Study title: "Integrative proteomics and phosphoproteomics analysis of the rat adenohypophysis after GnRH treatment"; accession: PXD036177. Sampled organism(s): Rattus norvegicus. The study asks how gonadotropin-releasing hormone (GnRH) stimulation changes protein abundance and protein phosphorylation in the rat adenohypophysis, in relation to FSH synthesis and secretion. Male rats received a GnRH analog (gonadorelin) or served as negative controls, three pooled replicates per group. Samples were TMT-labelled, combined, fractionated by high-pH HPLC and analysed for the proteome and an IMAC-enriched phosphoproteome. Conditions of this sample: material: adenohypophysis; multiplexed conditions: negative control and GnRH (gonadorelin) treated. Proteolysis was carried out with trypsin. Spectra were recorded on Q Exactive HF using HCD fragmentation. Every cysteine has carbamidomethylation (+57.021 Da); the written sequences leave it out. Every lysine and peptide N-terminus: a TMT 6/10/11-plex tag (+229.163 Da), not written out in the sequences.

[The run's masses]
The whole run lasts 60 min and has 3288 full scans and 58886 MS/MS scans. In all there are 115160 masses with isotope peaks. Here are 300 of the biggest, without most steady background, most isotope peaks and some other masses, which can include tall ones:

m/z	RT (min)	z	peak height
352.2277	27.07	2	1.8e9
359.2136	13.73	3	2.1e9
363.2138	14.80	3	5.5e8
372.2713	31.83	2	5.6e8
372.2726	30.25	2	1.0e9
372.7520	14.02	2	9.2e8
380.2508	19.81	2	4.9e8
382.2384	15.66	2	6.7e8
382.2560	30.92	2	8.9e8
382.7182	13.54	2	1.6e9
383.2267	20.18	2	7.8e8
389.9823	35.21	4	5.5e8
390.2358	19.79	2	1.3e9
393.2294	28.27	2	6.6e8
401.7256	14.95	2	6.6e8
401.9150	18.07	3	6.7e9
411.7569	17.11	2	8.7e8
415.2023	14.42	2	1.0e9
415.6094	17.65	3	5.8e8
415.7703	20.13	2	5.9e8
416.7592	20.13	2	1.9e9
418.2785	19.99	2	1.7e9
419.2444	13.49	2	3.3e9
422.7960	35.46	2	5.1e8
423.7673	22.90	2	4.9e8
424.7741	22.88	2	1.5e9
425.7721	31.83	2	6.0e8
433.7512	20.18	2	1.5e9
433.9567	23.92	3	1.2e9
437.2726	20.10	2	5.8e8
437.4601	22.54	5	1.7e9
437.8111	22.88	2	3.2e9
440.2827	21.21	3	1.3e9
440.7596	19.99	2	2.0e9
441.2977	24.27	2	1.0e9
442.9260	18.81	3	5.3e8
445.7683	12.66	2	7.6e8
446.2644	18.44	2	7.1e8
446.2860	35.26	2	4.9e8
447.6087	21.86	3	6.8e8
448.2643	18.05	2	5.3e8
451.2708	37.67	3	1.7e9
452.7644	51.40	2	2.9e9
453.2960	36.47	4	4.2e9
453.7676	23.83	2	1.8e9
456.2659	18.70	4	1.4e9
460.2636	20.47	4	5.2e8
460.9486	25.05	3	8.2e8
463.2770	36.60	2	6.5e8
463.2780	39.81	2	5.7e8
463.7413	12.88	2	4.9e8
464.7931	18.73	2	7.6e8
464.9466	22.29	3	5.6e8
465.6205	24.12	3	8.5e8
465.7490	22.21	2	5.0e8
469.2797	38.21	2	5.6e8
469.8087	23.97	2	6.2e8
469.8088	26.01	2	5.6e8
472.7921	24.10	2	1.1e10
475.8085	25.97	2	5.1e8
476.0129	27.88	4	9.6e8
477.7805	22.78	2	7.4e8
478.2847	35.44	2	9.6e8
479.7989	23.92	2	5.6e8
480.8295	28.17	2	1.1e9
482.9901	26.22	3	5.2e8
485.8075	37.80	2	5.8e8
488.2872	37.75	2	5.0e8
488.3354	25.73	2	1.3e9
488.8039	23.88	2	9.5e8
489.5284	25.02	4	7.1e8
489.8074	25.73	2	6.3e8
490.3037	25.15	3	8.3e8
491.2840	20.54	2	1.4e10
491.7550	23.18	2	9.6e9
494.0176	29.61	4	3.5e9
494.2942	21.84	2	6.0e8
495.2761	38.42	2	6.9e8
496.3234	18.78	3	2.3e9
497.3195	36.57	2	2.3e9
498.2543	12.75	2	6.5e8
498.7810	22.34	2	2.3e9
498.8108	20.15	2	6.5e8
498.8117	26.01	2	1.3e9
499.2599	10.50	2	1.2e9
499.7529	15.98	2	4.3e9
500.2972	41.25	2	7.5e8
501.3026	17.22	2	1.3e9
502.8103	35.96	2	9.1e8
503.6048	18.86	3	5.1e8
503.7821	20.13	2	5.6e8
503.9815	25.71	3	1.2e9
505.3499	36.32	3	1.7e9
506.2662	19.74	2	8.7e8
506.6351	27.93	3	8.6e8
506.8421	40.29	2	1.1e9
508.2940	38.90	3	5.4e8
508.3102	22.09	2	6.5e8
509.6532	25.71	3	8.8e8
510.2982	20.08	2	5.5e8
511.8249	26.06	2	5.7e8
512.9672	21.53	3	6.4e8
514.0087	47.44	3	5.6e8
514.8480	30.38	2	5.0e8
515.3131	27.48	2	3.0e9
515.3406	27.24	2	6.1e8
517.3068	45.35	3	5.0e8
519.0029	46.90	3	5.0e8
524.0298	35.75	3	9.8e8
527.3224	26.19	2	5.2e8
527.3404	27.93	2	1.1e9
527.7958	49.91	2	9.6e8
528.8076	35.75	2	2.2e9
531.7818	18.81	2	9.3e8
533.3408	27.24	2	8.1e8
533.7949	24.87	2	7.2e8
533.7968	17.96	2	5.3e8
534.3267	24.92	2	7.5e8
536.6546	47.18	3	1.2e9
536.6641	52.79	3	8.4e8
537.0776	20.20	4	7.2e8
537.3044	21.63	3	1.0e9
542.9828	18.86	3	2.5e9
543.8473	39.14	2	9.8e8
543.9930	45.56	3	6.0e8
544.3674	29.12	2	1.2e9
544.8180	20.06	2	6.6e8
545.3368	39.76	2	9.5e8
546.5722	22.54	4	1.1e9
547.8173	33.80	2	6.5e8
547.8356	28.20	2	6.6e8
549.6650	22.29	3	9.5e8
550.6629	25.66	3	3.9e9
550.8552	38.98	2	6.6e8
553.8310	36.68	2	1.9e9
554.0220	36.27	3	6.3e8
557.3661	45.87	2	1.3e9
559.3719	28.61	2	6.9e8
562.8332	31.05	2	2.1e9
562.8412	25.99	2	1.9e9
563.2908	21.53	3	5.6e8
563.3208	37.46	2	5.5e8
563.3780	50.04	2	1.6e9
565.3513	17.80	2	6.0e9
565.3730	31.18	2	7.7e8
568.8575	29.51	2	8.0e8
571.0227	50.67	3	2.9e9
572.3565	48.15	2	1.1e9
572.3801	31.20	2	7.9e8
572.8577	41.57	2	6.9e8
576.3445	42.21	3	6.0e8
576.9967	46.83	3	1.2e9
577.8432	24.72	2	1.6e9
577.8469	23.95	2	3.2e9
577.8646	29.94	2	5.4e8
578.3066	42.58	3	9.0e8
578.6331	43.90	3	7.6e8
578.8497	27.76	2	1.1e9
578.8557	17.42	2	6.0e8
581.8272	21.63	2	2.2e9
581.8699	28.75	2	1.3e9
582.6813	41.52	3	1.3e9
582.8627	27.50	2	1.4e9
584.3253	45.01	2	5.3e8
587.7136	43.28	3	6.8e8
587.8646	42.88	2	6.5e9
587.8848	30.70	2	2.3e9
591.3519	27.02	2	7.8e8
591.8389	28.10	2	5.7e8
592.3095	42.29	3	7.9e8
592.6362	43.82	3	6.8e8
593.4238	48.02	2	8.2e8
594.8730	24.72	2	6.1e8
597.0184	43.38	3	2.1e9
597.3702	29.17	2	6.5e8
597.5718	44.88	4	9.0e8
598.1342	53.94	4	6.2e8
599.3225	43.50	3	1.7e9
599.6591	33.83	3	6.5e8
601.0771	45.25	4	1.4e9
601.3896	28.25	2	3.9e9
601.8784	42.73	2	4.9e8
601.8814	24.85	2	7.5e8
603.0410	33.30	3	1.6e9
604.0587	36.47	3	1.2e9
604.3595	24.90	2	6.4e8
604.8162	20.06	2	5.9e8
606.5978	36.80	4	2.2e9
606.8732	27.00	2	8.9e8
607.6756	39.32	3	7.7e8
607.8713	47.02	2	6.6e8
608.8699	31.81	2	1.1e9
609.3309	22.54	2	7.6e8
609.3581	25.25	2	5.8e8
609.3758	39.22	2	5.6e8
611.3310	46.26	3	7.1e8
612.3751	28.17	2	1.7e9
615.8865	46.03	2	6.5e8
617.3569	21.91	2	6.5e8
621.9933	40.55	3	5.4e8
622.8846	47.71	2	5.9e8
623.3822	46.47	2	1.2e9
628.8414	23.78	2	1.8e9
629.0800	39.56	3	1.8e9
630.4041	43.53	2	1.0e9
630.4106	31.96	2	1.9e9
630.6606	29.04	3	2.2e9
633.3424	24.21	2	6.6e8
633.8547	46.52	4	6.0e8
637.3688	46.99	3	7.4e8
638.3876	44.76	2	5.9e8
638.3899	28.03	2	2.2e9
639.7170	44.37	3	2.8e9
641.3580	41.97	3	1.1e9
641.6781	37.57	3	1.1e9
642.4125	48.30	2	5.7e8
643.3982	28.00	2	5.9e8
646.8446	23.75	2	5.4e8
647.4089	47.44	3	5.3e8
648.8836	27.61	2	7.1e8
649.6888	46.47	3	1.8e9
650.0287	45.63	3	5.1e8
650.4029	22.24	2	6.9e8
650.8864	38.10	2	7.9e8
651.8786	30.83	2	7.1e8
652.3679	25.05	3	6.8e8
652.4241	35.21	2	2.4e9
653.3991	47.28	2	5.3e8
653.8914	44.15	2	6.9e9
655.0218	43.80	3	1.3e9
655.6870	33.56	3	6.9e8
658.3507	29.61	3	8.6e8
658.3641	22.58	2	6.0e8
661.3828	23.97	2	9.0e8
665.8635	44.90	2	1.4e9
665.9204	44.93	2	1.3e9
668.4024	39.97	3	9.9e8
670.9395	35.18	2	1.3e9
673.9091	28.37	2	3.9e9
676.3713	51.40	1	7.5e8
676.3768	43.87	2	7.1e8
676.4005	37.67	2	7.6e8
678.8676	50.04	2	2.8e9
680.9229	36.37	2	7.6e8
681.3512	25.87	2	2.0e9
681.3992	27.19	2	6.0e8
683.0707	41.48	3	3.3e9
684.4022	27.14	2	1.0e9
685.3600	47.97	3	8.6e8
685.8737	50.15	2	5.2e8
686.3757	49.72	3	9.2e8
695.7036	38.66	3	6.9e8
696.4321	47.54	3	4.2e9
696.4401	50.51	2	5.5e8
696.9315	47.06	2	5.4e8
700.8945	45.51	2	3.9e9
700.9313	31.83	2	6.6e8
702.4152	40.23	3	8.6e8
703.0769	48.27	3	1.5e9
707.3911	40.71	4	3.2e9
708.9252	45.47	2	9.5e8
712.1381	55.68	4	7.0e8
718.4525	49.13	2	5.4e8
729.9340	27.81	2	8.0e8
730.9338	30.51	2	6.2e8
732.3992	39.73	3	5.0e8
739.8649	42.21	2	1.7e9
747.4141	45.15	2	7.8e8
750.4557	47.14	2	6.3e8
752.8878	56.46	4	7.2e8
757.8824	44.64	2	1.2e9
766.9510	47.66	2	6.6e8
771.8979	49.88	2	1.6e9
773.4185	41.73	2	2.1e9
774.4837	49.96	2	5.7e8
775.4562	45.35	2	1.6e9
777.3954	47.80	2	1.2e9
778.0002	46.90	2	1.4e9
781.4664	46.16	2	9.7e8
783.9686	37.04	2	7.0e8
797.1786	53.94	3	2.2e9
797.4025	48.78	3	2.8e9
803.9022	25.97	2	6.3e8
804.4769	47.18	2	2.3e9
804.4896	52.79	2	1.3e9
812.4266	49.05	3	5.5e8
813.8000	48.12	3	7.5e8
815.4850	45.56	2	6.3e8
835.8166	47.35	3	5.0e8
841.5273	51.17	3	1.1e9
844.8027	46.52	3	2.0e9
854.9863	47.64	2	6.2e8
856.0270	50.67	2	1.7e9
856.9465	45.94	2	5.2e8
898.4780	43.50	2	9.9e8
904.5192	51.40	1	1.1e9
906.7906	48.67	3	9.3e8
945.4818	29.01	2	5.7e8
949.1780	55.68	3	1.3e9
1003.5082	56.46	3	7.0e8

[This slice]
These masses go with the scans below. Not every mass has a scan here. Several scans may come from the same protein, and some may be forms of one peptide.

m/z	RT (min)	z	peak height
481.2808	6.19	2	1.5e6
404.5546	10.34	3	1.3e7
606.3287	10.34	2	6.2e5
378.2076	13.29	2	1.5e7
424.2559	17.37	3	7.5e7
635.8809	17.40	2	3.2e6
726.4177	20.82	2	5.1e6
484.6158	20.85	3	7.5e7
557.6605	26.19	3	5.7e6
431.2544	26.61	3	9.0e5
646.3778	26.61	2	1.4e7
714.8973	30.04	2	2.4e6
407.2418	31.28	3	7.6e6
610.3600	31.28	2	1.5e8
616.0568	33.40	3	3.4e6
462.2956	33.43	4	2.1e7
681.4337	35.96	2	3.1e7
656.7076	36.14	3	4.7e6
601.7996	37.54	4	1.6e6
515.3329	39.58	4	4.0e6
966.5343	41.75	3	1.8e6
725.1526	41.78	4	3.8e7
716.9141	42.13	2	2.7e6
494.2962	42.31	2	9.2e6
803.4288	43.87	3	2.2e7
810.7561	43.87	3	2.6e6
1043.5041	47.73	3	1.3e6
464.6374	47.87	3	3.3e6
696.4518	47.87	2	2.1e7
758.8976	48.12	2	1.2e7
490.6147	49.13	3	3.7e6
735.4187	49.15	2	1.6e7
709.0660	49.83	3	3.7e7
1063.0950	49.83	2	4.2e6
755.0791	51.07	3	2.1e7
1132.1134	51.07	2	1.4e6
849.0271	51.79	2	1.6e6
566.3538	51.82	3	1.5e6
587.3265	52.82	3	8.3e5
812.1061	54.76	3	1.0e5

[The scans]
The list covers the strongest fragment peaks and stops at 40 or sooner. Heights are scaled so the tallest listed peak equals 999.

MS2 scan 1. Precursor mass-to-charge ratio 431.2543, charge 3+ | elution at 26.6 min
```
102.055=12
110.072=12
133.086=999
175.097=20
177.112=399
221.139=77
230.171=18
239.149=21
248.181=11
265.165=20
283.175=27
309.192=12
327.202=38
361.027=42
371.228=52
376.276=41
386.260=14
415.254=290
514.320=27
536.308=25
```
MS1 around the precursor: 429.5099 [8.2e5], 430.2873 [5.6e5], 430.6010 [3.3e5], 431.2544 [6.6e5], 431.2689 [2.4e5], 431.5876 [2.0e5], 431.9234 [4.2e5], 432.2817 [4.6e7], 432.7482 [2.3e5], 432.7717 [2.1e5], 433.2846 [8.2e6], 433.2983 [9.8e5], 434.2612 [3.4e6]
Peak assignments: {"376.276": "y_1", "536.308": "y_2", "386.260": "b_2", "514.320": "b_3", "102.055": "imm. E", "230.171": "cleaved tag"}
Candidate sequences: {"GVQLECK": "90%"}
From: Mothers against decapentaplegic homolog 4 (Smad4, O70437)

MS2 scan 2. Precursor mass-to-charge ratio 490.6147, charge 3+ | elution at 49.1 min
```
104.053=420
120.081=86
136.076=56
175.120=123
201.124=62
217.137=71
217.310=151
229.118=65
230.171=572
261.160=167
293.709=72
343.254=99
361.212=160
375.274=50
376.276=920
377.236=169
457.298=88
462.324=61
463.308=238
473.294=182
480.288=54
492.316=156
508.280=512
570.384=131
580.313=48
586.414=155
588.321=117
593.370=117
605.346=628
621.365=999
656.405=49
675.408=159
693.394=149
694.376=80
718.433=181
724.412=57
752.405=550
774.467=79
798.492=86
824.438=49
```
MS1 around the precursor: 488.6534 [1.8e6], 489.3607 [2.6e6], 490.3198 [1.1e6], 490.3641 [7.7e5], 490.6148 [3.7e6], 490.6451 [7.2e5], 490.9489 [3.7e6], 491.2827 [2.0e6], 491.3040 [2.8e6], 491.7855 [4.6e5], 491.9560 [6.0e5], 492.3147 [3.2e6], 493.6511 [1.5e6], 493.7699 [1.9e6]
Peak assignments: {"376.276": "y_1", "605.346": "y_3", "718.433": "y_4", "361.212": "b_1", "508.280": "b_2", "621.365": "b_3", "752.405": "b_4", "473.294": "y_2-NH3", "588.321": "y_3-NH3", "480.288": "a_2", "593.370": "a_3", "724.412": "a_4", "201.124": "int(LD-CO)", "229.118": "int(LD)", "261.160": "int(FL)", "104.053": "imm. M", "120.081": "imm. F", "230.171": "cleaved tag"}
Candidate sequences: {"MFLMLDNK": "98%"}
From: Signal transducer and activator of transcription 1 (Stat1, A0A0G2JX93)

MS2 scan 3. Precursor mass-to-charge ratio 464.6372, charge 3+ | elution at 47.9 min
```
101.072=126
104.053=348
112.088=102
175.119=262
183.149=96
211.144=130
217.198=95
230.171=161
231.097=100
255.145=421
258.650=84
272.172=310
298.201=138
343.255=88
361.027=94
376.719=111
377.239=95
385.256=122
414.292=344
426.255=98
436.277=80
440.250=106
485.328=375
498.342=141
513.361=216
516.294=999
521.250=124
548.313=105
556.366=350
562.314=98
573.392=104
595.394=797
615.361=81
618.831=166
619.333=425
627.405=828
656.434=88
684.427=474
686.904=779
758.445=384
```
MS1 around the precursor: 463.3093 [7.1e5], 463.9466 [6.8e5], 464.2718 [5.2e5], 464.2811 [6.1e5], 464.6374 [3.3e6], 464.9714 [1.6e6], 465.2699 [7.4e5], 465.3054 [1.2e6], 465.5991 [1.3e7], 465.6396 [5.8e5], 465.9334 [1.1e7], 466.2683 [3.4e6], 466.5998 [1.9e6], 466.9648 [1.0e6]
Peak assignments: {"175.119": "y_1", "272.172": "y_2", "385.256": "y_3", "498.342": "y_4", "595.394": "y_5", "298.201": "y_5 2+", "414.292": "b_2", "485.328": "b_3", "556.366": "b_4", "684.427": "b_5", "255.145": "y_2-NH3", "656.434": "a_5", "101.072": "imm. Q", "112.088": "imm. R-NH3", "230.171": "cleaved tag"}
Candidate sequences: {"ALAAQLPLIPR": "99%"}
From: Oxaloacetate tautomerase Fahd2a, mitochondrial (Fahd2a, B2RYW9)

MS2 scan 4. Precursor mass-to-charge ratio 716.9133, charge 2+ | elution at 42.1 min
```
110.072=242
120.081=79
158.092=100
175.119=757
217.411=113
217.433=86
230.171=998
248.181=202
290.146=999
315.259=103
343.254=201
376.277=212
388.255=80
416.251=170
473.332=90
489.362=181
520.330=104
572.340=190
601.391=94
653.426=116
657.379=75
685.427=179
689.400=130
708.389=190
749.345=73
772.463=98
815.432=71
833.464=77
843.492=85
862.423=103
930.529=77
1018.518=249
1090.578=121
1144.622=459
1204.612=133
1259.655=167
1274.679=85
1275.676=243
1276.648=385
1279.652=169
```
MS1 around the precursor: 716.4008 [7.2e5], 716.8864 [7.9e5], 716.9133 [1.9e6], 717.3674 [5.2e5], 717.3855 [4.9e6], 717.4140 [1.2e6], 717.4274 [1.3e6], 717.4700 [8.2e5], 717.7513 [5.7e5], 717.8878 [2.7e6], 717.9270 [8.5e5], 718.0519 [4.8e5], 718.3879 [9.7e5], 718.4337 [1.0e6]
Peak assignments: {"175.119": "y_1", "1090.578": "y_10", "343.254": "b_1", "158.092": "y_1-NH3", "315.259": "a_1", "708.389": "precursor-NH3 2+", "230.171": "cleaved tag"}
Candidate sequences: {"LATLCAQLSAR": "60%"}
From: Sphingomyelin phosphodiesterase (Smpd1, Q5XIA6), if the peptide is right

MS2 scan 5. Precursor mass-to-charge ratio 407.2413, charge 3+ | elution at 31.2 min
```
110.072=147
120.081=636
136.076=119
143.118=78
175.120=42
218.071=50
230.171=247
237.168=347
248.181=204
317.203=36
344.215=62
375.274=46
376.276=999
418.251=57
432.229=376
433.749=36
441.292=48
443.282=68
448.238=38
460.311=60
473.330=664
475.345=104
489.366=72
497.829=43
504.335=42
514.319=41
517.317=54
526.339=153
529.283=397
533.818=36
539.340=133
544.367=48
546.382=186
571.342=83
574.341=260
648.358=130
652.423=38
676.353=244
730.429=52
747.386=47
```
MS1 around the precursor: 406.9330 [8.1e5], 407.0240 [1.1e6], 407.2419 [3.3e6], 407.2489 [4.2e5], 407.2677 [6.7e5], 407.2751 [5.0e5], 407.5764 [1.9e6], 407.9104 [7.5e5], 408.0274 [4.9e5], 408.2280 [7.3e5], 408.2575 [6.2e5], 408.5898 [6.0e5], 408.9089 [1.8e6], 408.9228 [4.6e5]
Peak assignments: {"376.276": "y_1", "473.330": "y_2", "237.168": "y_2 2+", "544.367": "y_3", "317.203": "b_1", "432.229": "b_2", "529.283": "b_3", "676.353": "b_4", "747.386": "b_5", "648.358": "a_4", "120.081": "imm. F", "230.171": "cleaved tag"}
Candidate sequences: {"SDPFAPK": "99%"}
From: Thyroid hormone receptor-associated protein 3 (Thrap3, Q5M7V8)
Looks chimeric with: TSVGVGLK/3 at m/z 406.93, with b_2 418.251, b_3 517.317, y_3 546.382, b_4 574.341, b_6 730.429

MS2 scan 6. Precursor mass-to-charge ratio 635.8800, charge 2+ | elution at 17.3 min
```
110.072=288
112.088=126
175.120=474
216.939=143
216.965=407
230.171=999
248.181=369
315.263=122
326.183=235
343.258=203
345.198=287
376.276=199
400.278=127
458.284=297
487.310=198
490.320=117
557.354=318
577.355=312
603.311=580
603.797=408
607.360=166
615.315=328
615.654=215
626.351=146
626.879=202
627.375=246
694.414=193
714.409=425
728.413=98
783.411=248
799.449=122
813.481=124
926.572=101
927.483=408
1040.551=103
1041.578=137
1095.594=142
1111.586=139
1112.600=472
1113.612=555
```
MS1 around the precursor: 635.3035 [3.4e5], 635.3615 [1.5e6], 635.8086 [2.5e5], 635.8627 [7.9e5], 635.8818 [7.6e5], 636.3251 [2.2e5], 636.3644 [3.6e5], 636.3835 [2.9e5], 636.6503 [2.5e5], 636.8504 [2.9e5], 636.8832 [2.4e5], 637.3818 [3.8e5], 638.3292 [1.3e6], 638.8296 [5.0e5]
Peak assignments: {"376.276": "y_1", "490.320": "y_2", "577.355": "y_3", "714.409": "y_4", "813.481": "y_5", "926.572": "y_6", "345.198": "b_1", "458.284": "b_2", "557.354": "b_3", "694.414": "b_4", "626.879": "precursor-H2O 2+", "627.375": "precursor-NH3 2+", "110.072": "imm. H", "230.171": "cleaved tag"}
Candidate sequences: {"DLVHSNK": "99%"}
From: Thyroid hormone receptor-associated protein 3 (Thrap3, Q5M7V8)

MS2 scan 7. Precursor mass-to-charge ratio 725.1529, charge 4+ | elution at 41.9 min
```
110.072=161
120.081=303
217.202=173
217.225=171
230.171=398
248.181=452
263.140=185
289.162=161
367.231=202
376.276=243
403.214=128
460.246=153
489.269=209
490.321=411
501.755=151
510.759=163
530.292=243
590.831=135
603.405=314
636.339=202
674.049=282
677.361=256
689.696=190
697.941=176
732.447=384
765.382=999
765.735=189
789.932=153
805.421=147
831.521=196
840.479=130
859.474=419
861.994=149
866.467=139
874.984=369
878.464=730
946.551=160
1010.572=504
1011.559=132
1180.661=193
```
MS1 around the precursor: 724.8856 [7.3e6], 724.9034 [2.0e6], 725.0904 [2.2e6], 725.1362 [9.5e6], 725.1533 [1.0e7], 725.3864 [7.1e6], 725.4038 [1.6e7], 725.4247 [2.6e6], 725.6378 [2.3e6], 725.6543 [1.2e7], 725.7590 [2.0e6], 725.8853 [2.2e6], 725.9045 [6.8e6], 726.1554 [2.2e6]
Peak assignments: {"376.276": "y_1", "490.321": "y_2", "603.405": "y_3", "732.447": "y_4", "831.521": "y_5", "946.551": "y_6", "1180.661": "y_8", "590.831": "y_8 2+", "861.994": "y_11 2+", "1010.572": "y_14 2+", "674.049": "y_14 3+", "489.269": "b_2", "636.339": "b_3", "765.382": "b_4", "878.464": "b_5", "859.474": "b_11 2+", "689.696": "b_14 3+", "765.735": "b_16 3+", "840.479": "int(PAENAK)", "110.072": "imm. H", "120.081": "imm. F", "230.171": "cleaved tag"}
Candidate sequences: {"CVFELPAENAKPHDVEINK": "99%"}
From: Vesicle-associated membrane protein-associated protein B (Vapb, Q9Z269)

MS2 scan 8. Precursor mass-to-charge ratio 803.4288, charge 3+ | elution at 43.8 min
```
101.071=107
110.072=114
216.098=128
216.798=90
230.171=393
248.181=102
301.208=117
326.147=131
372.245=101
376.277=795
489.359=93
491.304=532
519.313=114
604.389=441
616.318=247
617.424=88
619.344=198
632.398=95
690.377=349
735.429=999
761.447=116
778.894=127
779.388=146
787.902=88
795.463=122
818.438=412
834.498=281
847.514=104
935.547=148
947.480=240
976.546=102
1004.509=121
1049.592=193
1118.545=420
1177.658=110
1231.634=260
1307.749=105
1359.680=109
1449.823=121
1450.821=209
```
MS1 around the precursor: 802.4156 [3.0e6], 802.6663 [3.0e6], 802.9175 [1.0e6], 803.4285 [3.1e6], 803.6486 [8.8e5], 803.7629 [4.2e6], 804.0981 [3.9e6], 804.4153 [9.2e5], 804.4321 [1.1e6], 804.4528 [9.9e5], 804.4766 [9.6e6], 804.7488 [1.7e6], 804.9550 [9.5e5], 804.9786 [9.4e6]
Peak assignments: {"376.277": "y_1", "491.304": "y_2", "604.389": "y_3", "735.429": "y_4", "834.498": "y_5", "935.547": "y_6", "1049.592": "y_7", "1177.658": "y_8", "619.344": "b_3", "690.377": "b_4", "818.438": "b_5", "947.480": "b_6", "1004.509": "b_7", "1118.545": "b_8", "1231.634": "b_9", "1359.680": "b_10", "216.098": "int(NT)", "101.071": "imm. Q", "230.171": "cleaved tag"}
Candidate sequences: {"FNQAQEGNIQNTVMLDK": "99%"}
From: Signal transducer and activator of transcription 1 (Stat1, A0A0G2JX93)

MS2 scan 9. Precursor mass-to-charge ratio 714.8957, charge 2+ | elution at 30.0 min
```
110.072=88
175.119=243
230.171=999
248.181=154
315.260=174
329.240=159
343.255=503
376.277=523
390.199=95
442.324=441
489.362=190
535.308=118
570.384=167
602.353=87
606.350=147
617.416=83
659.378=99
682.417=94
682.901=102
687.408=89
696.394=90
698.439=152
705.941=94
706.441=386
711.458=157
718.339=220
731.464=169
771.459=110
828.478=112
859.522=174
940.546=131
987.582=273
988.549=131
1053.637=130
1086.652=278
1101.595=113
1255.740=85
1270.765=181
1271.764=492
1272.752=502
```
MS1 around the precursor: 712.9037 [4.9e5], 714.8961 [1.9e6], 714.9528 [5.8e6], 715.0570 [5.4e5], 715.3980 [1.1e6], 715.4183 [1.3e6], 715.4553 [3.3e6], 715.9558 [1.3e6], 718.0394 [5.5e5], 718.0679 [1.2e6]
Peak assignments: {"175.119": "y_1", "711.458": "y_7", "390.199": "b_1", "718.339": "b_4", "230.171": "cleaved tag"}
Candidate sequences: {"CQAEPVAGVLR": "90%"}
From: KN motif and ankyrin repeat domains 3 (Kank3, F7FCJ4)
Looks chimeric with: LVQQNQLK/2 at m/z 714.95, with y_1 376.277, b_2 442.324, y_2 489.362, b_3 570.384, y_3 617.416, b_4 698.439, y_4 731.464, y_5 859.522, b_6 940.546, y_6 987.582, y_7 1086.652

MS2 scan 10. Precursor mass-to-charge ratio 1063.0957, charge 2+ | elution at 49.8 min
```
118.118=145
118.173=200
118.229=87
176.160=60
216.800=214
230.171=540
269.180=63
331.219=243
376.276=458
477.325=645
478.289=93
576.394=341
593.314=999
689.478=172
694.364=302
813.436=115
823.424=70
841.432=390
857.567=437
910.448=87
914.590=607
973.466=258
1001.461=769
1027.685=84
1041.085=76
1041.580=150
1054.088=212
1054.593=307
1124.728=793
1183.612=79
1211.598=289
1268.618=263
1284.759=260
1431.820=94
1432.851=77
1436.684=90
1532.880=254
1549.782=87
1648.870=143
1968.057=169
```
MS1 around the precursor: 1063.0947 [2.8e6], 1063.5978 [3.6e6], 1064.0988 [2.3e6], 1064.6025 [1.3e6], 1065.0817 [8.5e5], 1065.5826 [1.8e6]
Peak assignments: {"376.276": "y_1", "477.325": "y_2", "576.394": "y_3", "689.478": "y_4", "857.567": "y_6", "914.590": "y_7", "1027.685": "y_8", "1124.728": "y_9", "1284.759": "y_10", "1431.820": "y_11", "1532.880": "y_12", "331.219": "b_1", "478.289": "b_2", "593.314": "b_3", "694.364": "b_4", "841.432": "b_5", "1001.461": "b_6", "1211.598": "b_8", "1268.618": "b_9", "1549.782": "b_12", "1648.870": "b_13", "823.424": "b_5-H2O", "813.436": "a_5", "973.466": "a_6", "1183.612": "a_8", "1054.088": "precursor-H2O 2+", "1054.593": "precursor-NH3 2+", "230.171": "cleaved tag"}
Candidate sequences: {"TFDTFCPLGPALVTK": "99%"}
From: Oxaloacetate tautomerase Fahd2a, mitochondrial (Fahd2a, B2RYW9)

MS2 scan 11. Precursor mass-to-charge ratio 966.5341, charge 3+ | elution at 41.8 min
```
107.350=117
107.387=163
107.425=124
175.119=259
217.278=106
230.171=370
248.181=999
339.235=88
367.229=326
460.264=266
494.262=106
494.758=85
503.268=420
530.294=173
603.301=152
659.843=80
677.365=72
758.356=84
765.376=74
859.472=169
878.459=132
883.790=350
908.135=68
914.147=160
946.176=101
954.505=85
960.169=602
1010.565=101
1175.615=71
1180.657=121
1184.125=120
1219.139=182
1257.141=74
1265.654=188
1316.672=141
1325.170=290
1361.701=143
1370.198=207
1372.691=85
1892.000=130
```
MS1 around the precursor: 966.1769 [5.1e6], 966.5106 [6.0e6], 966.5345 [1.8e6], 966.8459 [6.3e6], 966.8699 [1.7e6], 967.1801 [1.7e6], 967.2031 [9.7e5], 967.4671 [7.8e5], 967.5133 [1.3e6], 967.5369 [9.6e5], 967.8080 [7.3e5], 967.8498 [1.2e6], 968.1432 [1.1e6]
Same neutral mass as scan 7, at another charge and at about the same time. The peaks in common include scan 7's b_4, b_5, b_11 2+, y_8 and y_14 2+.
Peak assignments: {"1180.657": "y_8", "1010.565": "y_14 2+", "765.376": "b_4", "878.459": "b_5", "1175.615": "b_8", "859.472": "b_11 2+", "230.171": "cleaved tag"}
Candidate sequences: {"CVFELPAENAKPHDVEINK": "60%"}
From: Vesicle-associated membrane protein-associated protein B (Vapb, Q9Z269), if the peptide is right

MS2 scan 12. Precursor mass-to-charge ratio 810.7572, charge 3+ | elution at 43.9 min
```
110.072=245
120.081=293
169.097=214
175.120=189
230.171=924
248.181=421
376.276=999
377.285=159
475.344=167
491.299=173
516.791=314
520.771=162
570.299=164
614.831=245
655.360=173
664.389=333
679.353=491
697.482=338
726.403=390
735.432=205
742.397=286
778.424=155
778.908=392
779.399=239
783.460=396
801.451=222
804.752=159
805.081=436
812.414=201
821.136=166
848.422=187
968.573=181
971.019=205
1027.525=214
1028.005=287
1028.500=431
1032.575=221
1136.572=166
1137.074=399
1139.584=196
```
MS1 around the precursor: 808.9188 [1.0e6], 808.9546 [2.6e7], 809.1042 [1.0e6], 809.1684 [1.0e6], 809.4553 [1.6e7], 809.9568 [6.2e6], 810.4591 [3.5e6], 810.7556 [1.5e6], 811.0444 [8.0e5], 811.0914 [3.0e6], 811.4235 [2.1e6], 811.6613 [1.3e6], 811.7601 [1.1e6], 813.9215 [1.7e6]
Peak assignments: {"376.276": "y_1", "491.299": "y_2", "735.432": "y_4", "1027.525": "y_16 2+", "1032.575": "y_7-NH3", "516.791": "y_7-NH3 2+", "804.752": "precursor-H2O 3+", "805.081": "precursor-NH3 3+", "120.081": "imm. F", "230.171": "cleaved tag"}
Candidate sequences: {"FNQAQEGNIQNTVMLDK with a sodium ion in place of a proton (+21.982 Da) (unlocalised)": "25%"}
From: Signal transducer and activator of transcription 1 (Stat1, A0A0G2JX93), if the peptide is right

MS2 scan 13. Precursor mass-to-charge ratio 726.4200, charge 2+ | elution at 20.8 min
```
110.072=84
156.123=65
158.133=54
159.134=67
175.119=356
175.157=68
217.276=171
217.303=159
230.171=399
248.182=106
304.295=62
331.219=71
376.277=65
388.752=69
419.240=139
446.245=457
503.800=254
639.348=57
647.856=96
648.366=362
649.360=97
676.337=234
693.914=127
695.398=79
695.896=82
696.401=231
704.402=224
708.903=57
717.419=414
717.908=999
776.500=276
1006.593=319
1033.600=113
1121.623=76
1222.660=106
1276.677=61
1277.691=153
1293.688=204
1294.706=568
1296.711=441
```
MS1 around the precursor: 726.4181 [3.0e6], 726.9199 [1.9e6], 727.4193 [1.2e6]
Peak assignments: {"175.119": "y_1", "419.240": "y_3", "776.500": "y_4", "388.752": "y_4 2+", "1006.593": "y_6", "503.800": "y_6 2+", "1121.623": "y_7", "331.219": "b_1", "446.245": "b_2", "676.337": "b_4", "1033.600": "b_5", "717.419": "precursor-H2O 2+", "717.908": "precursor-NH3 2+", "230.171": "cleaved tag"}
Candidate sequences: {"TDTEKPFR": "99%"}
From: Thyroid hormone receptor-associated protein 3 (Thrap3, Q5M7V8)

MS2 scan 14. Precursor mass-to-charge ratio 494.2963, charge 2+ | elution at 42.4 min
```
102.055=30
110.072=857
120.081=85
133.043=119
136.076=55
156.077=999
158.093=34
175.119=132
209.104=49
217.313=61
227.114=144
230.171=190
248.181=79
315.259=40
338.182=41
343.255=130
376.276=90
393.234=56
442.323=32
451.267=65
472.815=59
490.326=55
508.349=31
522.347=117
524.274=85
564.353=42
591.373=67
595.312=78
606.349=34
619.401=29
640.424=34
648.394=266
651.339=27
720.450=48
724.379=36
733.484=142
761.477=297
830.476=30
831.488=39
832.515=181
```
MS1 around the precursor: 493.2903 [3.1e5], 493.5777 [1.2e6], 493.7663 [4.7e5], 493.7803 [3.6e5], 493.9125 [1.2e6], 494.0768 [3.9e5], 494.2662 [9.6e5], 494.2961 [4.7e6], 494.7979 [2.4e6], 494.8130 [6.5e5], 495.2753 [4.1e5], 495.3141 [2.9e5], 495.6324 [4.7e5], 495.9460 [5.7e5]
Peak assignments: {"156.077": "y_1", "227.114": "y_2", "343.255": "b_1", "490.326": "b_2", "591.373": "b_3", "648.394": "b_4", "761.477": "b_5", "832.515": "b_6", "209.104": "y_2-H2O", "315.259": "a_1", "733.484": "a_5", "110.072": "imm. H", "120.081": "imm. F", "230.171": "cleaved tag"}
Candidate sequences: {"LFTGLAH": "99%"}
From: Lambda-crystallin homolog (Cryl1, Q811X6)

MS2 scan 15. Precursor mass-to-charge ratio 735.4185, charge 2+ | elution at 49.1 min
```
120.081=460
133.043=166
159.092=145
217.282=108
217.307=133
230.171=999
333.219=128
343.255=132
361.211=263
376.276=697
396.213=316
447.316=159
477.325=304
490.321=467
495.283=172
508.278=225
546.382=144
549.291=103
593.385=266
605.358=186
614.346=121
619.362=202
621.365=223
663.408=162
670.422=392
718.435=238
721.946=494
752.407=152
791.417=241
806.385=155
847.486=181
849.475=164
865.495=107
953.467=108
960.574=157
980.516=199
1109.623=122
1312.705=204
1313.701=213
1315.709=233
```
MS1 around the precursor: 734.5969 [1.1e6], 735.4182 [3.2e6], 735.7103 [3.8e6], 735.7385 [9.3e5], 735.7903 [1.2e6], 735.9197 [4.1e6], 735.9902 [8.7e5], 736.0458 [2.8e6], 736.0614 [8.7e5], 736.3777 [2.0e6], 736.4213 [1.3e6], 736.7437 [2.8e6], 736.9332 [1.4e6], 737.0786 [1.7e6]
The same neutral mass as scan 2, in a different charge state and at about the same time. Recurring here: that scan's b_1, b_2, b_3, b_4, y_1, y_3 and y_4.
Peak assignments: {"376.276": "y_1", "490.321": "y_2", "605.358": "y_3", "718.435": "y_4", "849.475": "y_5", "1109.623": "y_7", "361.211": "b_1", "508.278": "b_2", "621.365": "b_3", "752.407": "b_4", "865.495": "b_5", "980.516": "b_6", "847.486": "b_5-H2O", "333.219": "a_1", "120.081": "imm. F", "230.171": "cleaved tag"}
Candidate sequences: {"MFLMLDNK": "99%"}
From: Signal transducer and activator of transcription 1 (Stat1, A0A0G2JX93)

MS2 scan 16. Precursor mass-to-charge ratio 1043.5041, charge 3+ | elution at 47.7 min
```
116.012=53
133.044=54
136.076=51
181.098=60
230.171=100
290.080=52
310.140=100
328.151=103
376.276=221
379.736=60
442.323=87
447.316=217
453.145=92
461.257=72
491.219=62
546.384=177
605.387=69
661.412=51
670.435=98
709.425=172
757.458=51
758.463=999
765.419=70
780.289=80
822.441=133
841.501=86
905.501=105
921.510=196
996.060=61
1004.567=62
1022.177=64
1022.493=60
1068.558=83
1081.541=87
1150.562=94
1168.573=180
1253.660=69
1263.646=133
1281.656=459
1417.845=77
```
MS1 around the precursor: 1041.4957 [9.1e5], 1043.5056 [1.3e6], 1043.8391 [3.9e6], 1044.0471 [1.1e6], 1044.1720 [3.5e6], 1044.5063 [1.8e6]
Peak assignments: {"376.276": "y_1", "447.316": "y_2", "546.384": "y_3", "661.412": "y_4", "758.463": "y_5", "379.736": "y_5 2+", "905.501": "y_6", "1068.558": "y_7", "442.323": "b_2", "605.387": "b_3", "765.419": "b_4", "822.441": "b_5", "921.510": "b_6", "1081.541": "b_7", "1168.573": "b_8", "1281.656": "b_9", "841.501": "y_6-CH4SO", "1004.567": "y_7-CH4SO", "1150.562": "b_8-H2O", "1263.646": "b_9-H2O", "1253.660": "a_9", "1022.177": "precursor-CH4SO 3+", "290.080": "int(CE)", "310.140": "int(PTE-H2O)", "328.151": "int(PTE)", "453.145": "int(EYC)", "491.219": "int(PTEY)", "780.289": "int(PTEYCE)", "133.044": "imm. C(cam)", "136.076": "imm. Y", "230.171": "cleaved tag"}
Candidate sequences: {"VLYCGVCSLPTEYCEYM(ox)PDVAK": "99%"}
From: Density-regulated protein (Denr, B0BNB2)

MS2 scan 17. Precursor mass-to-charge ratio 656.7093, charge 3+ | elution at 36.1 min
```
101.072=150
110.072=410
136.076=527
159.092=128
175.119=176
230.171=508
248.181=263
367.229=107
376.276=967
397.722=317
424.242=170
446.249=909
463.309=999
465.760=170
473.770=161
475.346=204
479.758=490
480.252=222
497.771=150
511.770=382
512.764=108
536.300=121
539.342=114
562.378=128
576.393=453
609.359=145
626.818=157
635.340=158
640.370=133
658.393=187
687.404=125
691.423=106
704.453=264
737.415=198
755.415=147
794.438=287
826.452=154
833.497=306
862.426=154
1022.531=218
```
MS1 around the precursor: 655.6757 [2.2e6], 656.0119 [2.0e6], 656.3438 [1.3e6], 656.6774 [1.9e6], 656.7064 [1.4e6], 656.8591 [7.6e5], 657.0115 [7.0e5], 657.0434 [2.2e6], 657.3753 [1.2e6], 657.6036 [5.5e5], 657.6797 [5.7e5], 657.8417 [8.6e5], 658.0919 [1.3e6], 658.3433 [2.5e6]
Peak assignments: {"376.276": "y_1", "463.309": "y_2", "576.393": "y_3", "704.453": "y_4", "833.497": "y_5", "367.229": "b_1", "609.359": "b_3", "737.415": "b_4", "794.438": "b_5", "397.722": "b_5 2+", "446.249": "b_6 2+", "1022.531": "b_7", "511.770": "b_7 2+", "101.072": "imm. Q", "110.072": "imm. H", "230.171": "cleaved tag"}
Candidate sequences: {"HLEQGPMIEQLSK": "99%"}
From: Large ribosomal subunit protein mL42 (Mrpl42, P0C2B9)

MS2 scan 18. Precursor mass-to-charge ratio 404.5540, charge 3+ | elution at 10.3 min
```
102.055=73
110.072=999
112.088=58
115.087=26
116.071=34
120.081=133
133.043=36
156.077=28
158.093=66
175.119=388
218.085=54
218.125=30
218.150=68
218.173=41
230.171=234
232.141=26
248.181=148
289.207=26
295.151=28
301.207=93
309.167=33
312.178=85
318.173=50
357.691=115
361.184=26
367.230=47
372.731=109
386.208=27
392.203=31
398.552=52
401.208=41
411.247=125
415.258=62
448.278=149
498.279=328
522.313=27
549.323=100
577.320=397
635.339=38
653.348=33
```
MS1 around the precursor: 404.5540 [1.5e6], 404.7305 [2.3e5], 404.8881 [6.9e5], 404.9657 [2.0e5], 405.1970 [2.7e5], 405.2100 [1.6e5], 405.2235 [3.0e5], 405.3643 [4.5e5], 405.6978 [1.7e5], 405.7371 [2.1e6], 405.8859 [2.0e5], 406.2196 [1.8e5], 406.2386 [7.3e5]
Peak assignments: {"175.119": "y_1", "312.178": "y_2", "411.247": "y_3", "498.279": "y_4", "635.339": "y_5", "318.173": "y_5 2+", "301.207": "b_1", "448.278": "b_2", "577.320": "b_3", "357.691": "b_4 2+", "401.208": "b_5 2+", "158.093": "y_1-NH3", "295.151": "y_2-NH3", "309.167": "y_5-H2O 2+", "392.203": "b_5-H2O 2+", "549.323": "a_3", "398.552": "precursor-H2O 3+", "102.055": "imm. E", "110.072": "imm. H", "112.088": "imm. R-NH3", "120.081": "imm. F", "230.171": "cleaved tag"}
Candidate sequences: {"AFEHSVHR": "99%"}
From: 5'-nucleotidase (Nt5e, P21588)

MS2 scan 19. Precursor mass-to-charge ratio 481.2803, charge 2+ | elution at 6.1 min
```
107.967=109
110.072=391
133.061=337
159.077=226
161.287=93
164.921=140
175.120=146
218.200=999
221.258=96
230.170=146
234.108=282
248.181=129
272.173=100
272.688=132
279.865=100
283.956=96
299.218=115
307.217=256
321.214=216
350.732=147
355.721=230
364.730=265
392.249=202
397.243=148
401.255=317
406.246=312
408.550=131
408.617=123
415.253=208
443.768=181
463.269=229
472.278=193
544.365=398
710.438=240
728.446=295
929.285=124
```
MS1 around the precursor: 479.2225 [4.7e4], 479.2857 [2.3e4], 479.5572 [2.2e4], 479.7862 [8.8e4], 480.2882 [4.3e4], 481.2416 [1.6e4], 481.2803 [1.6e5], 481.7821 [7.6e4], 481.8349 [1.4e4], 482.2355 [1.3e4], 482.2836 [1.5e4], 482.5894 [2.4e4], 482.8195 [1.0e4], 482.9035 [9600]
Peak assignments: none
Candidate sequences: no confident match

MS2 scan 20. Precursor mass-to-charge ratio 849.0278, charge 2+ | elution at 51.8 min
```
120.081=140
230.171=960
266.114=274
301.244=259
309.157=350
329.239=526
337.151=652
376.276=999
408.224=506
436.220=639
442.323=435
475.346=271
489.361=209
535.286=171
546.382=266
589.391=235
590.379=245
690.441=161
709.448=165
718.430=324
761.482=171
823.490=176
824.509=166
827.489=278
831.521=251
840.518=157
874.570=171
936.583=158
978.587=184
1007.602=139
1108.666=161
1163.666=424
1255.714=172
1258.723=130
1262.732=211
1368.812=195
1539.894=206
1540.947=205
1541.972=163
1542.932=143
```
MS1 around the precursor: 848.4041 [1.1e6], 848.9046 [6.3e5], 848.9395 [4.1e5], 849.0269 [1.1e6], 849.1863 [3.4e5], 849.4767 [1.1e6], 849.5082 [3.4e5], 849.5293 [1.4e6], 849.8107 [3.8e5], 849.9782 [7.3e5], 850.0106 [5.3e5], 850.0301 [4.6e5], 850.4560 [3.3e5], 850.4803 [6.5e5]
Peak assignments: {"376.276": "y_1", "489.361": "y_2", "546.382": "y_3", "709.448": "y_4", "823.490": "y_5", "936.583": "y_6", "1007.602": "y_7", "1108.666": "y_8", "1255.714": "y_9", "1368.812": "y_10", "329.239": "b_1", "442.323": "b_2", "589.391": "b_3", "690.441": "b_4", "761.482": "b_5", "874.570": "b_6", "301.244": "a_1", "840.518": "precursor-NH3 2+", "120.081": "imm. F", "230.171": "cleaved tag"}
Candidate sequences: {"VLFTALNYGLK": "99%"}
From: Sphingomyelin phosphodiesterase (Smpd1, Q5XIA6)

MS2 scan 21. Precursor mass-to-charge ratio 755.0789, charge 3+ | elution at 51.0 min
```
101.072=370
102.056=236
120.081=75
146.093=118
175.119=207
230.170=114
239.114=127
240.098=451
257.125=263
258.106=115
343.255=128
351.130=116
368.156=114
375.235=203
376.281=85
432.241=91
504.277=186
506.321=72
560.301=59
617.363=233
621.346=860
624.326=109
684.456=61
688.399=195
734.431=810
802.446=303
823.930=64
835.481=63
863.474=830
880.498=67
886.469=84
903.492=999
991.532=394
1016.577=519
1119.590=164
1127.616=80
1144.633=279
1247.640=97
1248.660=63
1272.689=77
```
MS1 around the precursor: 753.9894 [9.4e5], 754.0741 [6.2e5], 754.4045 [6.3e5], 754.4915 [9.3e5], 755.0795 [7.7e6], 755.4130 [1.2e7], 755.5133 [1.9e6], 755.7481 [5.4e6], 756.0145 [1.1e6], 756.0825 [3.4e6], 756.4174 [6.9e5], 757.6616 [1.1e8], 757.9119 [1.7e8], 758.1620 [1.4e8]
Peak assignments: {"175.119": "y_1", "375.235": "y_3", "504.277": "y_4", "617.363": "y_5", "688.399": "y_6", "802.446": "y_7", "903.492": "y_8", "1016.577": "y_9", "1144.633": "y_10", "1272.689": "y_11", "343.255": "b_1", "506.321": "b_2", "621.346": "b_3", "734.431": "b_4", "863.474": "b_5", "991.532": "b_6", "1119.590": "b_7", "1247.640": "b_8", "886.469": "y_8-NH3", "1127.616": "y_10-NH3", "835.481": "a_5", "257.125": "int(QQ)", "101.072": "imm. Q", "102.056": "imm. E", "230.170": "cleaved tag"}
Candidate sequences: {"LYDIEQQQITNALESIR": "99%"}
From: Lambda-crystallin homolog (Cryl1, Q811X6)

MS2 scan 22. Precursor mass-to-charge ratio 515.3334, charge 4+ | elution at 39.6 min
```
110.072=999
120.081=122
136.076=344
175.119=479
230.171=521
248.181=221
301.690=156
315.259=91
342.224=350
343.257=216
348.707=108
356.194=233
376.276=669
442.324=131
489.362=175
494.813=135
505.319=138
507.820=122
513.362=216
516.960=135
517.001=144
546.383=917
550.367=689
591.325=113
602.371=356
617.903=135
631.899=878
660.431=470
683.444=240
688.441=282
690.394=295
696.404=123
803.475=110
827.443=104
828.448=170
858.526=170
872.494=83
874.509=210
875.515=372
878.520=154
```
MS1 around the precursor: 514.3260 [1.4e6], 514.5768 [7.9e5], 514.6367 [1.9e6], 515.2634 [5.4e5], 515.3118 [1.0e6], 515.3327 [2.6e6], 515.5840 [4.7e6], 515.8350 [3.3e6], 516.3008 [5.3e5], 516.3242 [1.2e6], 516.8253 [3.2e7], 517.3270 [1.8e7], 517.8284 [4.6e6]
Peak assignments: {"376.276": "y_1", "489.362": "y_2", "546.383": "y_3", "683.444": "y_4", "342.224": "y_4 2+", "550.367": "b_7 2+", "631.899": "b_8 2+", "688.441": "b_9 2+", "110.072": "imm. H", "136.076": "imm. Y", "230.171": "cleaved tag"}
Candidate sequences: {"KLGLGTAYIHGIK": "99%"}
From: Dolichol-phosphate mannosyltransferase subunit 1 (rCG_32280, A6JXN6)

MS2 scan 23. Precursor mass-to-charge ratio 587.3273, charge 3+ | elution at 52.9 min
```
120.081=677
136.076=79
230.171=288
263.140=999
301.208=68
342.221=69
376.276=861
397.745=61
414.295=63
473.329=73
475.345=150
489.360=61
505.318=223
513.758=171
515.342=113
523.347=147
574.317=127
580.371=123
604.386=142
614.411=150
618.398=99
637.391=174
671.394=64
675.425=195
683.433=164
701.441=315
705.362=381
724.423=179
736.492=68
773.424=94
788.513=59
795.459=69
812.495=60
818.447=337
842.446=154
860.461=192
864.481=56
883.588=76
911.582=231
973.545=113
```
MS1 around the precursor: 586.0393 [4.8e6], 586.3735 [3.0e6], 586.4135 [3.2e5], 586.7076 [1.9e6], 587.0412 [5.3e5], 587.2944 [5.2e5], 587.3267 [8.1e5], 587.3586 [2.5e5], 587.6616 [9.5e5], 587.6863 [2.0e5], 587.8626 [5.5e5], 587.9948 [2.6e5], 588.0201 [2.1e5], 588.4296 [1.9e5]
Peak assignments: {"376.276": "y_1", "523.347": "y_2", "580.371": "y_3", "637.391": "y_4", "724.423": "y_5", "795.459": "y_6", "574.317": "b_3", "705.362": "b_4", "818.447": "b_5", "120.081": "imm. F", "230.171": "cleaved tag"}
Candidate sequences: {"SWAMLFASGGFK": "99%"}
From: Lambda-crystallin homolog (Cryl1, Q811X6)

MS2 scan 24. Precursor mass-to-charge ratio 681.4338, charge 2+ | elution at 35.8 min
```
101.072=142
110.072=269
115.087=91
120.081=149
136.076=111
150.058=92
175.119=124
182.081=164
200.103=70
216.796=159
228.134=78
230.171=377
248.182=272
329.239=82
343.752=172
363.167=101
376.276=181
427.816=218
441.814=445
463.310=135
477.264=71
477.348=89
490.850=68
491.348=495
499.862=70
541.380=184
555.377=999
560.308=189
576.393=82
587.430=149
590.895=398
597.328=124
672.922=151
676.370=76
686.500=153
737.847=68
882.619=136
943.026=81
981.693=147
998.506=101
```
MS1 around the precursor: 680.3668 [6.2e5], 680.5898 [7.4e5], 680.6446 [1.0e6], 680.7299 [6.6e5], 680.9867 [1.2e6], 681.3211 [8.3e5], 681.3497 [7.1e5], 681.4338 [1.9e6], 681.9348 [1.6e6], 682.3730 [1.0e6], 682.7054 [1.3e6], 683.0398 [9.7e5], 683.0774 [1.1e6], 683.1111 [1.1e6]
Peak assignments: {"182.081": "y_1", "676.370": "y_6", "587.430": "b_1", "686.500": "b_2", "882.619": "b_4", "441.814": "b_4 2+", "981.693": "b_5", "491.348": "b_5 2+", "555.377": "b_6 2+", "590.895": "b_7 2+", "363.167": "y_3-H2O", "672.922": "precursor-NH3 2+", "200.103": "int(QA)", "228.134": "int(VQ)", "101.072": "imm. Q", "136.076": "imm. Y", "230.171": "cleaved tag"}
Candidate sequences: {"KVPVVQAY": "98%"}
From: 5'-nucleotidase (Nt5e, P21588)

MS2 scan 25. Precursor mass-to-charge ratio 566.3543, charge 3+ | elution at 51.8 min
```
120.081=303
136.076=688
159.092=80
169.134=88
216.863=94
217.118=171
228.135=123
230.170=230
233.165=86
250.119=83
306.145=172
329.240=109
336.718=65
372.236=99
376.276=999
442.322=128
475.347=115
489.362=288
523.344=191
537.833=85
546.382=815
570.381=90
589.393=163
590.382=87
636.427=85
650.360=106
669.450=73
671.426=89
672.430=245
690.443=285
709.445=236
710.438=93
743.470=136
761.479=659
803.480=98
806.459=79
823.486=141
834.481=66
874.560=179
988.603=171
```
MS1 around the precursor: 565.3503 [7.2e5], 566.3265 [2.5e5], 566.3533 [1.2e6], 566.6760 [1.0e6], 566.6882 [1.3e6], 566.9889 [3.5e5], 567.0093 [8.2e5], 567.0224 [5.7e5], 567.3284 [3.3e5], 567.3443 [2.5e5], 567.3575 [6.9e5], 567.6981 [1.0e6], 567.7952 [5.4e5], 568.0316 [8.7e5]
Same neutral mass as scan 20, at another charge and at about the same time. The peaks in common include that scan's b_4, b_5, b_6, y_1, y_2, y_3, y_4 and y_5.
Peak assignments: {"376.276": "y_1", "489.362": "y_2", "546.382": "y_3", "709.445": "y_4", "823.486": "y_5", "329.240": "b_1", "442.322": "b_2", "589.393": "b_3", "690.443": "b_4", "761.479": "b_5", "874.560": "b_6", "988.603": "b_7", "806.459": "y_5-NH3", "672.430": "b_4-H2O", "743.470": "b_5-H2O", "228.135": "int(LN)", "120.081": "imm. F", "136.076": "imm. Y", "230.170": "cleaved tag"}
Candidate sequences: {"VLFTALNYGLK": "99%"}
From: Sphingomyelin phosphodiesterase (Smpd1, Q5XIA6)

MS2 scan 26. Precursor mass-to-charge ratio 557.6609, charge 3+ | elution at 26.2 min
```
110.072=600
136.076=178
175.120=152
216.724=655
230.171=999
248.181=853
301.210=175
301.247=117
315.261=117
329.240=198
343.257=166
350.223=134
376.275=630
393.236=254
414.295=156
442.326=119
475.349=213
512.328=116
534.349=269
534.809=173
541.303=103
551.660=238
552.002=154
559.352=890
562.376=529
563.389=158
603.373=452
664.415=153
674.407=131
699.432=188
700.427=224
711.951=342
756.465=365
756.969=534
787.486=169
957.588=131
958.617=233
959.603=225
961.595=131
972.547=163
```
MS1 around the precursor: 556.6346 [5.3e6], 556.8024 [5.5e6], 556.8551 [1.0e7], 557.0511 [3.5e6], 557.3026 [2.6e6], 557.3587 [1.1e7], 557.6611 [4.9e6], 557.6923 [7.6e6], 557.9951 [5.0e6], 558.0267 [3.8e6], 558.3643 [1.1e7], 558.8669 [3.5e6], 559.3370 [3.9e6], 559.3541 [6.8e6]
Peak assignments: {"376.275": "y_1", "475.349": "y_2", "562.376": "y_3", "699.432": "y_4", "350.223": "y_4 2+", "756.465": "y_5", "534.809": "y_8 2+", "393.236": "b_1", "603.373": "b_3", "700.427": "b_4", "972.547": "b_7", "551.660": "precursor-H2O 3+", "110.072": "imm. H", "136.076": "imm. Y", "230.171": "cleaved tag"}
Candidate sequences: {"YPLPSQGHSVK": "99%"}
From: Sphingomyelin phosphodiesterase (Smpd1, Q5XIA6)

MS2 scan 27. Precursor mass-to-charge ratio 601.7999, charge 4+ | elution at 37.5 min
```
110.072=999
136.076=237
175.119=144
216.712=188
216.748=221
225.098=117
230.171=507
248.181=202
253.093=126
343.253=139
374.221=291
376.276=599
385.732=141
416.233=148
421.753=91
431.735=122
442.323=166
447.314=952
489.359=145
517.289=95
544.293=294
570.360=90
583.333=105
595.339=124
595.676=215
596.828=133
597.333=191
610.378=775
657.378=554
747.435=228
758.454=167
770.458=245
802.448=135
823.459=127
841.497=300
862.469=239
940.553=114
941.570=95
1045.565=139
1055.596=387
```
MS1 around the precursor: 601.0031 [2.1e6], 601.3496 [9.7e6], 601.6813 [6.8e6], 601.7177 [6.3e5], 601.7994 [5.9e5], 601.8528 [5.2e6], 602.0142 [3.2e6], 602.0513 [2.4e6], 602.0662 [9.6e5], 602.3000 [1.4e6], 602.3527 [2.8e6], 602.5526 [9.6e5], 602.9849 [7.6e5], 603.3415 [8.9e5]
Peak assignments: {"175.119": "y_1", "442.323": "b_2", "758.454": "b_5", "110.072": "imm. H", "136.076": "imm. Y", "230.171": "cleaved tag"}
Candidate sequences: {"VICVGLNYADHCQEQNVR": "60%"}
From: Oxaloacetate tautomerase Fahd2a, mitochondrial (Fahd2a, B2RYW9), if the peptide is right

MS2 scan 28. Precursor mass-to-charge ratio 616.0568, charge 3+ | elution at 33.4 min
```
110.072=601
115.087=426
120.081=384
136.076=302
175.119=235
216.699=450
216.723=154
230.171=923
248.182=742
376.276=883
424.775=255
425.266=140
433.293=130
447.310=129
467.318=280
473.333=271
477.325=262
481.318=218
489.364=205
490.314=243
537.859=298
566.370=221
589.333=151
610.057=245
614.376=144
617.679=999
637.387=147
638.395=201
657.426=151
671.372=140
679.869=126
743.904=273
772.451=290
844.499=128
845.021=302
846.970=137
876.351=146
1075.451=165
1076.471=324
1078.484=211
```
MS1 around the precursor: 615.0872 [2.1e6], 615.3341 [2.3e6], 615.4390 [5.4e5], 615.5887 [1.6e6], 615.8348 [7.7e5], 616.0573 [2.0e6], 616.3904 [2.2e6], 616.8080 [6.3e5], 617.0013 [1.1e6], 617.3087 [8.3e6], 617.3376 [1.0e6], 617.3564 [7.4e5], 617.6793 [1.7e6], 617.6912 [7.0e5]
Peak assignments: {"376.276": "y_1", "477.325": "y_2", "772.451": "y_5", "424.775": "b_3 2+", "481.318": "b_4 2+", "537.859": "b_5 2+", "566.370": "b_6 2+", "610.057": "precursor-H2O 3+", "110.072": "imm. H", "120.081": "imm. F", "230.171": "cleaved tag"}
Candidate sequences: {"KFNILGTHTK": "99%"}
From: Signal transducer and activator of transcription 1 (Stat1, A0A0G2JX93)

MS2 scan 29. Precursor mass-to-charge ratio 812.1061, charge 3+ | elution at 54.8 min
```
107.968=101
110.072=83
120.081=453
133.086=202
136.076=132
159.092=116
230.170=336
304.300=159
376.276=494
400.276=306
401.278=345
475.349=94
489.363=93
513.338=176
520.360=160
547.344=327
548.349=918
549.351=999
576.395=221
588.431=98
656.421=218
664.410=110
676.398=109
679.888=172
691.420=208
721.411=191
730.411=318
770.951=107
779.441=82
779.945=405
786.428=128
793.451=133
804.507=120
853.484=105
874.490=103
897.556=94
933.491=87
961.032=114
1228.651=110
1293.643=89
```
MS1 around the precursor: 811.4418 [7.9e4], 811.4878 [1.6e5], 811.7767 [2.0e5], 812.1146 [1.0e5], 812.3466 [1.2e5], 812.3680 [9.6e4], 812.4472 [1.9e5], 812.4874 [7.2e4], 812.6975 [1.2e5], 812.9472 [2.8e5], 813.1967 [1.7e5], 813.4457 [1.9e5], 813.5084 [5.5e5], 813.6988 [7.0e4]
Peak assignments: {"376.276": "y_1", "513.338": "y_2", "676.398": "y_3", "786.428": "b_5", "933.491": "b_6", "110.072": "imm. H", "120.081": "imm. F", "136.076": "imm. Y", "159.092": "imm. W", "230.170": "cleaved tag"}
Candidate sequences: {"ADEQLFQTFWFLYHK via the M+3 peak": "75%"}
From: Sphingomyelin phosphodiesterase (Smpd1, Q5XIA6), if the peptide is right

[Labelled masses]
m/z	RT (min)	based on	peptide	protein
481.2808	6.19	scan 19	unknown	-
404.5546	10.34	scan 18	AFEHSVHR	Nt5e
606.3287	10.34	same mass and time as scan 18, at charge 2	AFEHSVHR	Nt5e
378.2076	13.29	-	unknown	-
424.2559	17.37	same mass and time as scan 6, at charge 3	DLVHSNK	Thrap3
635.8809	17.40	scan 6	DLVHSNK	Thrap3
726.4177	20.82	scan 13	TDTEKPFR	Thrap3
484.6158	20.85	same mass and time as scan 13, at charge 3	TDTEKPFR	Thrap3
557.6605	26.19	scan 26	YPLPSQGHSVK	Smpd1
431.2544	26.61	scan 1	GVQLECK	Smad4
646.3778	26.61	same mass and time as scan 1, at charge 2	GVQLECK	Smad4
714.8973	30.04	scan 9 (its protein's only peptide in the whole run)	CQAEPVAGVLR	Kank3 (rests on one peptide)
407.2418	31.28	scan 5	SDPFAPK	Thrap3
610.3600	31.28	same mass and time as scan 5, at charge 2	SDPFAPK	Thrap3
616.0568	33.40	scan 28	KFNILGTHTK	Stat1
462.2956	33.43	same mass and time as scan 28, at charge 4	KFNILGTHTK	Stat1
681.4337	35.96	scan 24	KVPVVQAY	Nt5e
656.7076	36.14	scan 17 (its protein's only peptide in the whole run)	HLEQGPMIEQLSK	Mrpl42 (rests on one peptide)
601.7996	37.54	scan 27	VICVGLNYADHCQEQNVR (uncertain)	Fahd2a, if the peptide is right
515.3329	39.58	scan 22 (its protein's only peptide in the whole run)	KLGLGTAYIHGIK	Dolichol-phosphate mannosyltransferase subunit 1 (A6JXN6) (rests on one peptide)
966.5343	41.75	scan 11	CVFELPAENAKPHDVEINK (uncertain)	Vapb, if the peptide is right
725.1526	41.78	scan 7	CVFELPAENAKPHDVEINK	Vapb
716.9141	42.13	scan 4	LATLCAQLSAR (uncertain)	Smpd1, if the peptide is right
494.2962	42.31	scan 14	LFTGLAH	Cryl1
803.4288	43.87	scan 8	FNQAQEGNIQNTVMLDK	Stat1
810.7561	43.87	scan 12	FNQAQEGNIQNTVMLDK plus a sodium ion in place of a proton (+21.982 Da), site not determined (only a guess)	Stat1, if the peptide is right
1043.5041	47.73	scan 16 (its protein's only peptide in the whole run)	VLYCGVCSLPTEYCEYM(ox)PDVAK	Denr (rests on one peptide)
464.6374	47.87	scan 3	ALAAQLPLIPR	Fahd2a
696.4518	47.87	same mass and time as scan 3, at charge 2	ALAAQLPLIPR	Fahd2a
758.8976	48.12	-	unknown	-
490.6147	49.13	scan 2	MFLMLDNK	Stat1
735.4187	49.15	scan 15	MFLMLDNK	Stat1
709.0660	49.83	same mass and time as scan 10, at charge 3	TFDTFCPLGPALVTK	Fahd2a
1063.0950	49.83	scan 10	TFDTFCPLGPALVTK	Fahd2a
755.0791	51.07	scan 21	LYDIEQQQITNALESIR	Cryl1
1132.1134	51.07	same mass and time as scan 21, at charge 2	LYDIEQQQITNALESIR	Cryl1
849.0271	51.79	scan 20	VLFTALNYGLK	Smpd1
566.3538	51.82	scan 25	VLFTALNYGLK	Smpd1
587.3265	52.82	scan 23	SWAMLFASGGFK	Cryl1
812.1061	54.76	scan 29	ADEQLFQTFWFLYHK via the M+3 peak (uncertain)	Smpd1, if the peptide is right

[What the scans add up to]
- Scans 2, 8, 15 and 28: 3 peptides of Signal transducer and activator of transcription 1 (Stat1, A0A0G2JX93). These scans cover residues 566-582, 646-653 and 805-814 of its 1205 residues. Scan 12 may belong here too.
- Scans 3 and 10: 2 peptides of Oxaloacetate tautomerase Fahd2a, mitochondrial (Fahd2a, B2RYW9). These scans cover residues 83-93 and 209-223 of its 313 residues. Scan 27 may belong here too.
- Scans 5, 6 and 13: 3 peptides of Thyroid hormone receptor-associated protein 3 (Thrap3, Q5M7V8). These scans cover residues 387-401 and 593-599 of its 951 residues.
- Scans 14, 21 and 23: 3 peptides of Lambda-crystallin homolog (Cryl1, Q811X6). These scans cover residues 20-31, 34-50 and 131-137 of its 319 residues.
- Scans 18 and 24: 2 peptides of 5'-nucleotidase (Nt5e, P21588). These scans cover residues 276-283 and 436-443 of its 576 residues.
- Scans 20, 25 and 26: 2 peptides of Sphingomyelin phosphodiesterase (Smpd1, Q5XIA6). These scans cover residues 58-68 and 92-102 of its 627 residues. Scans 4 and 29 may belong here too.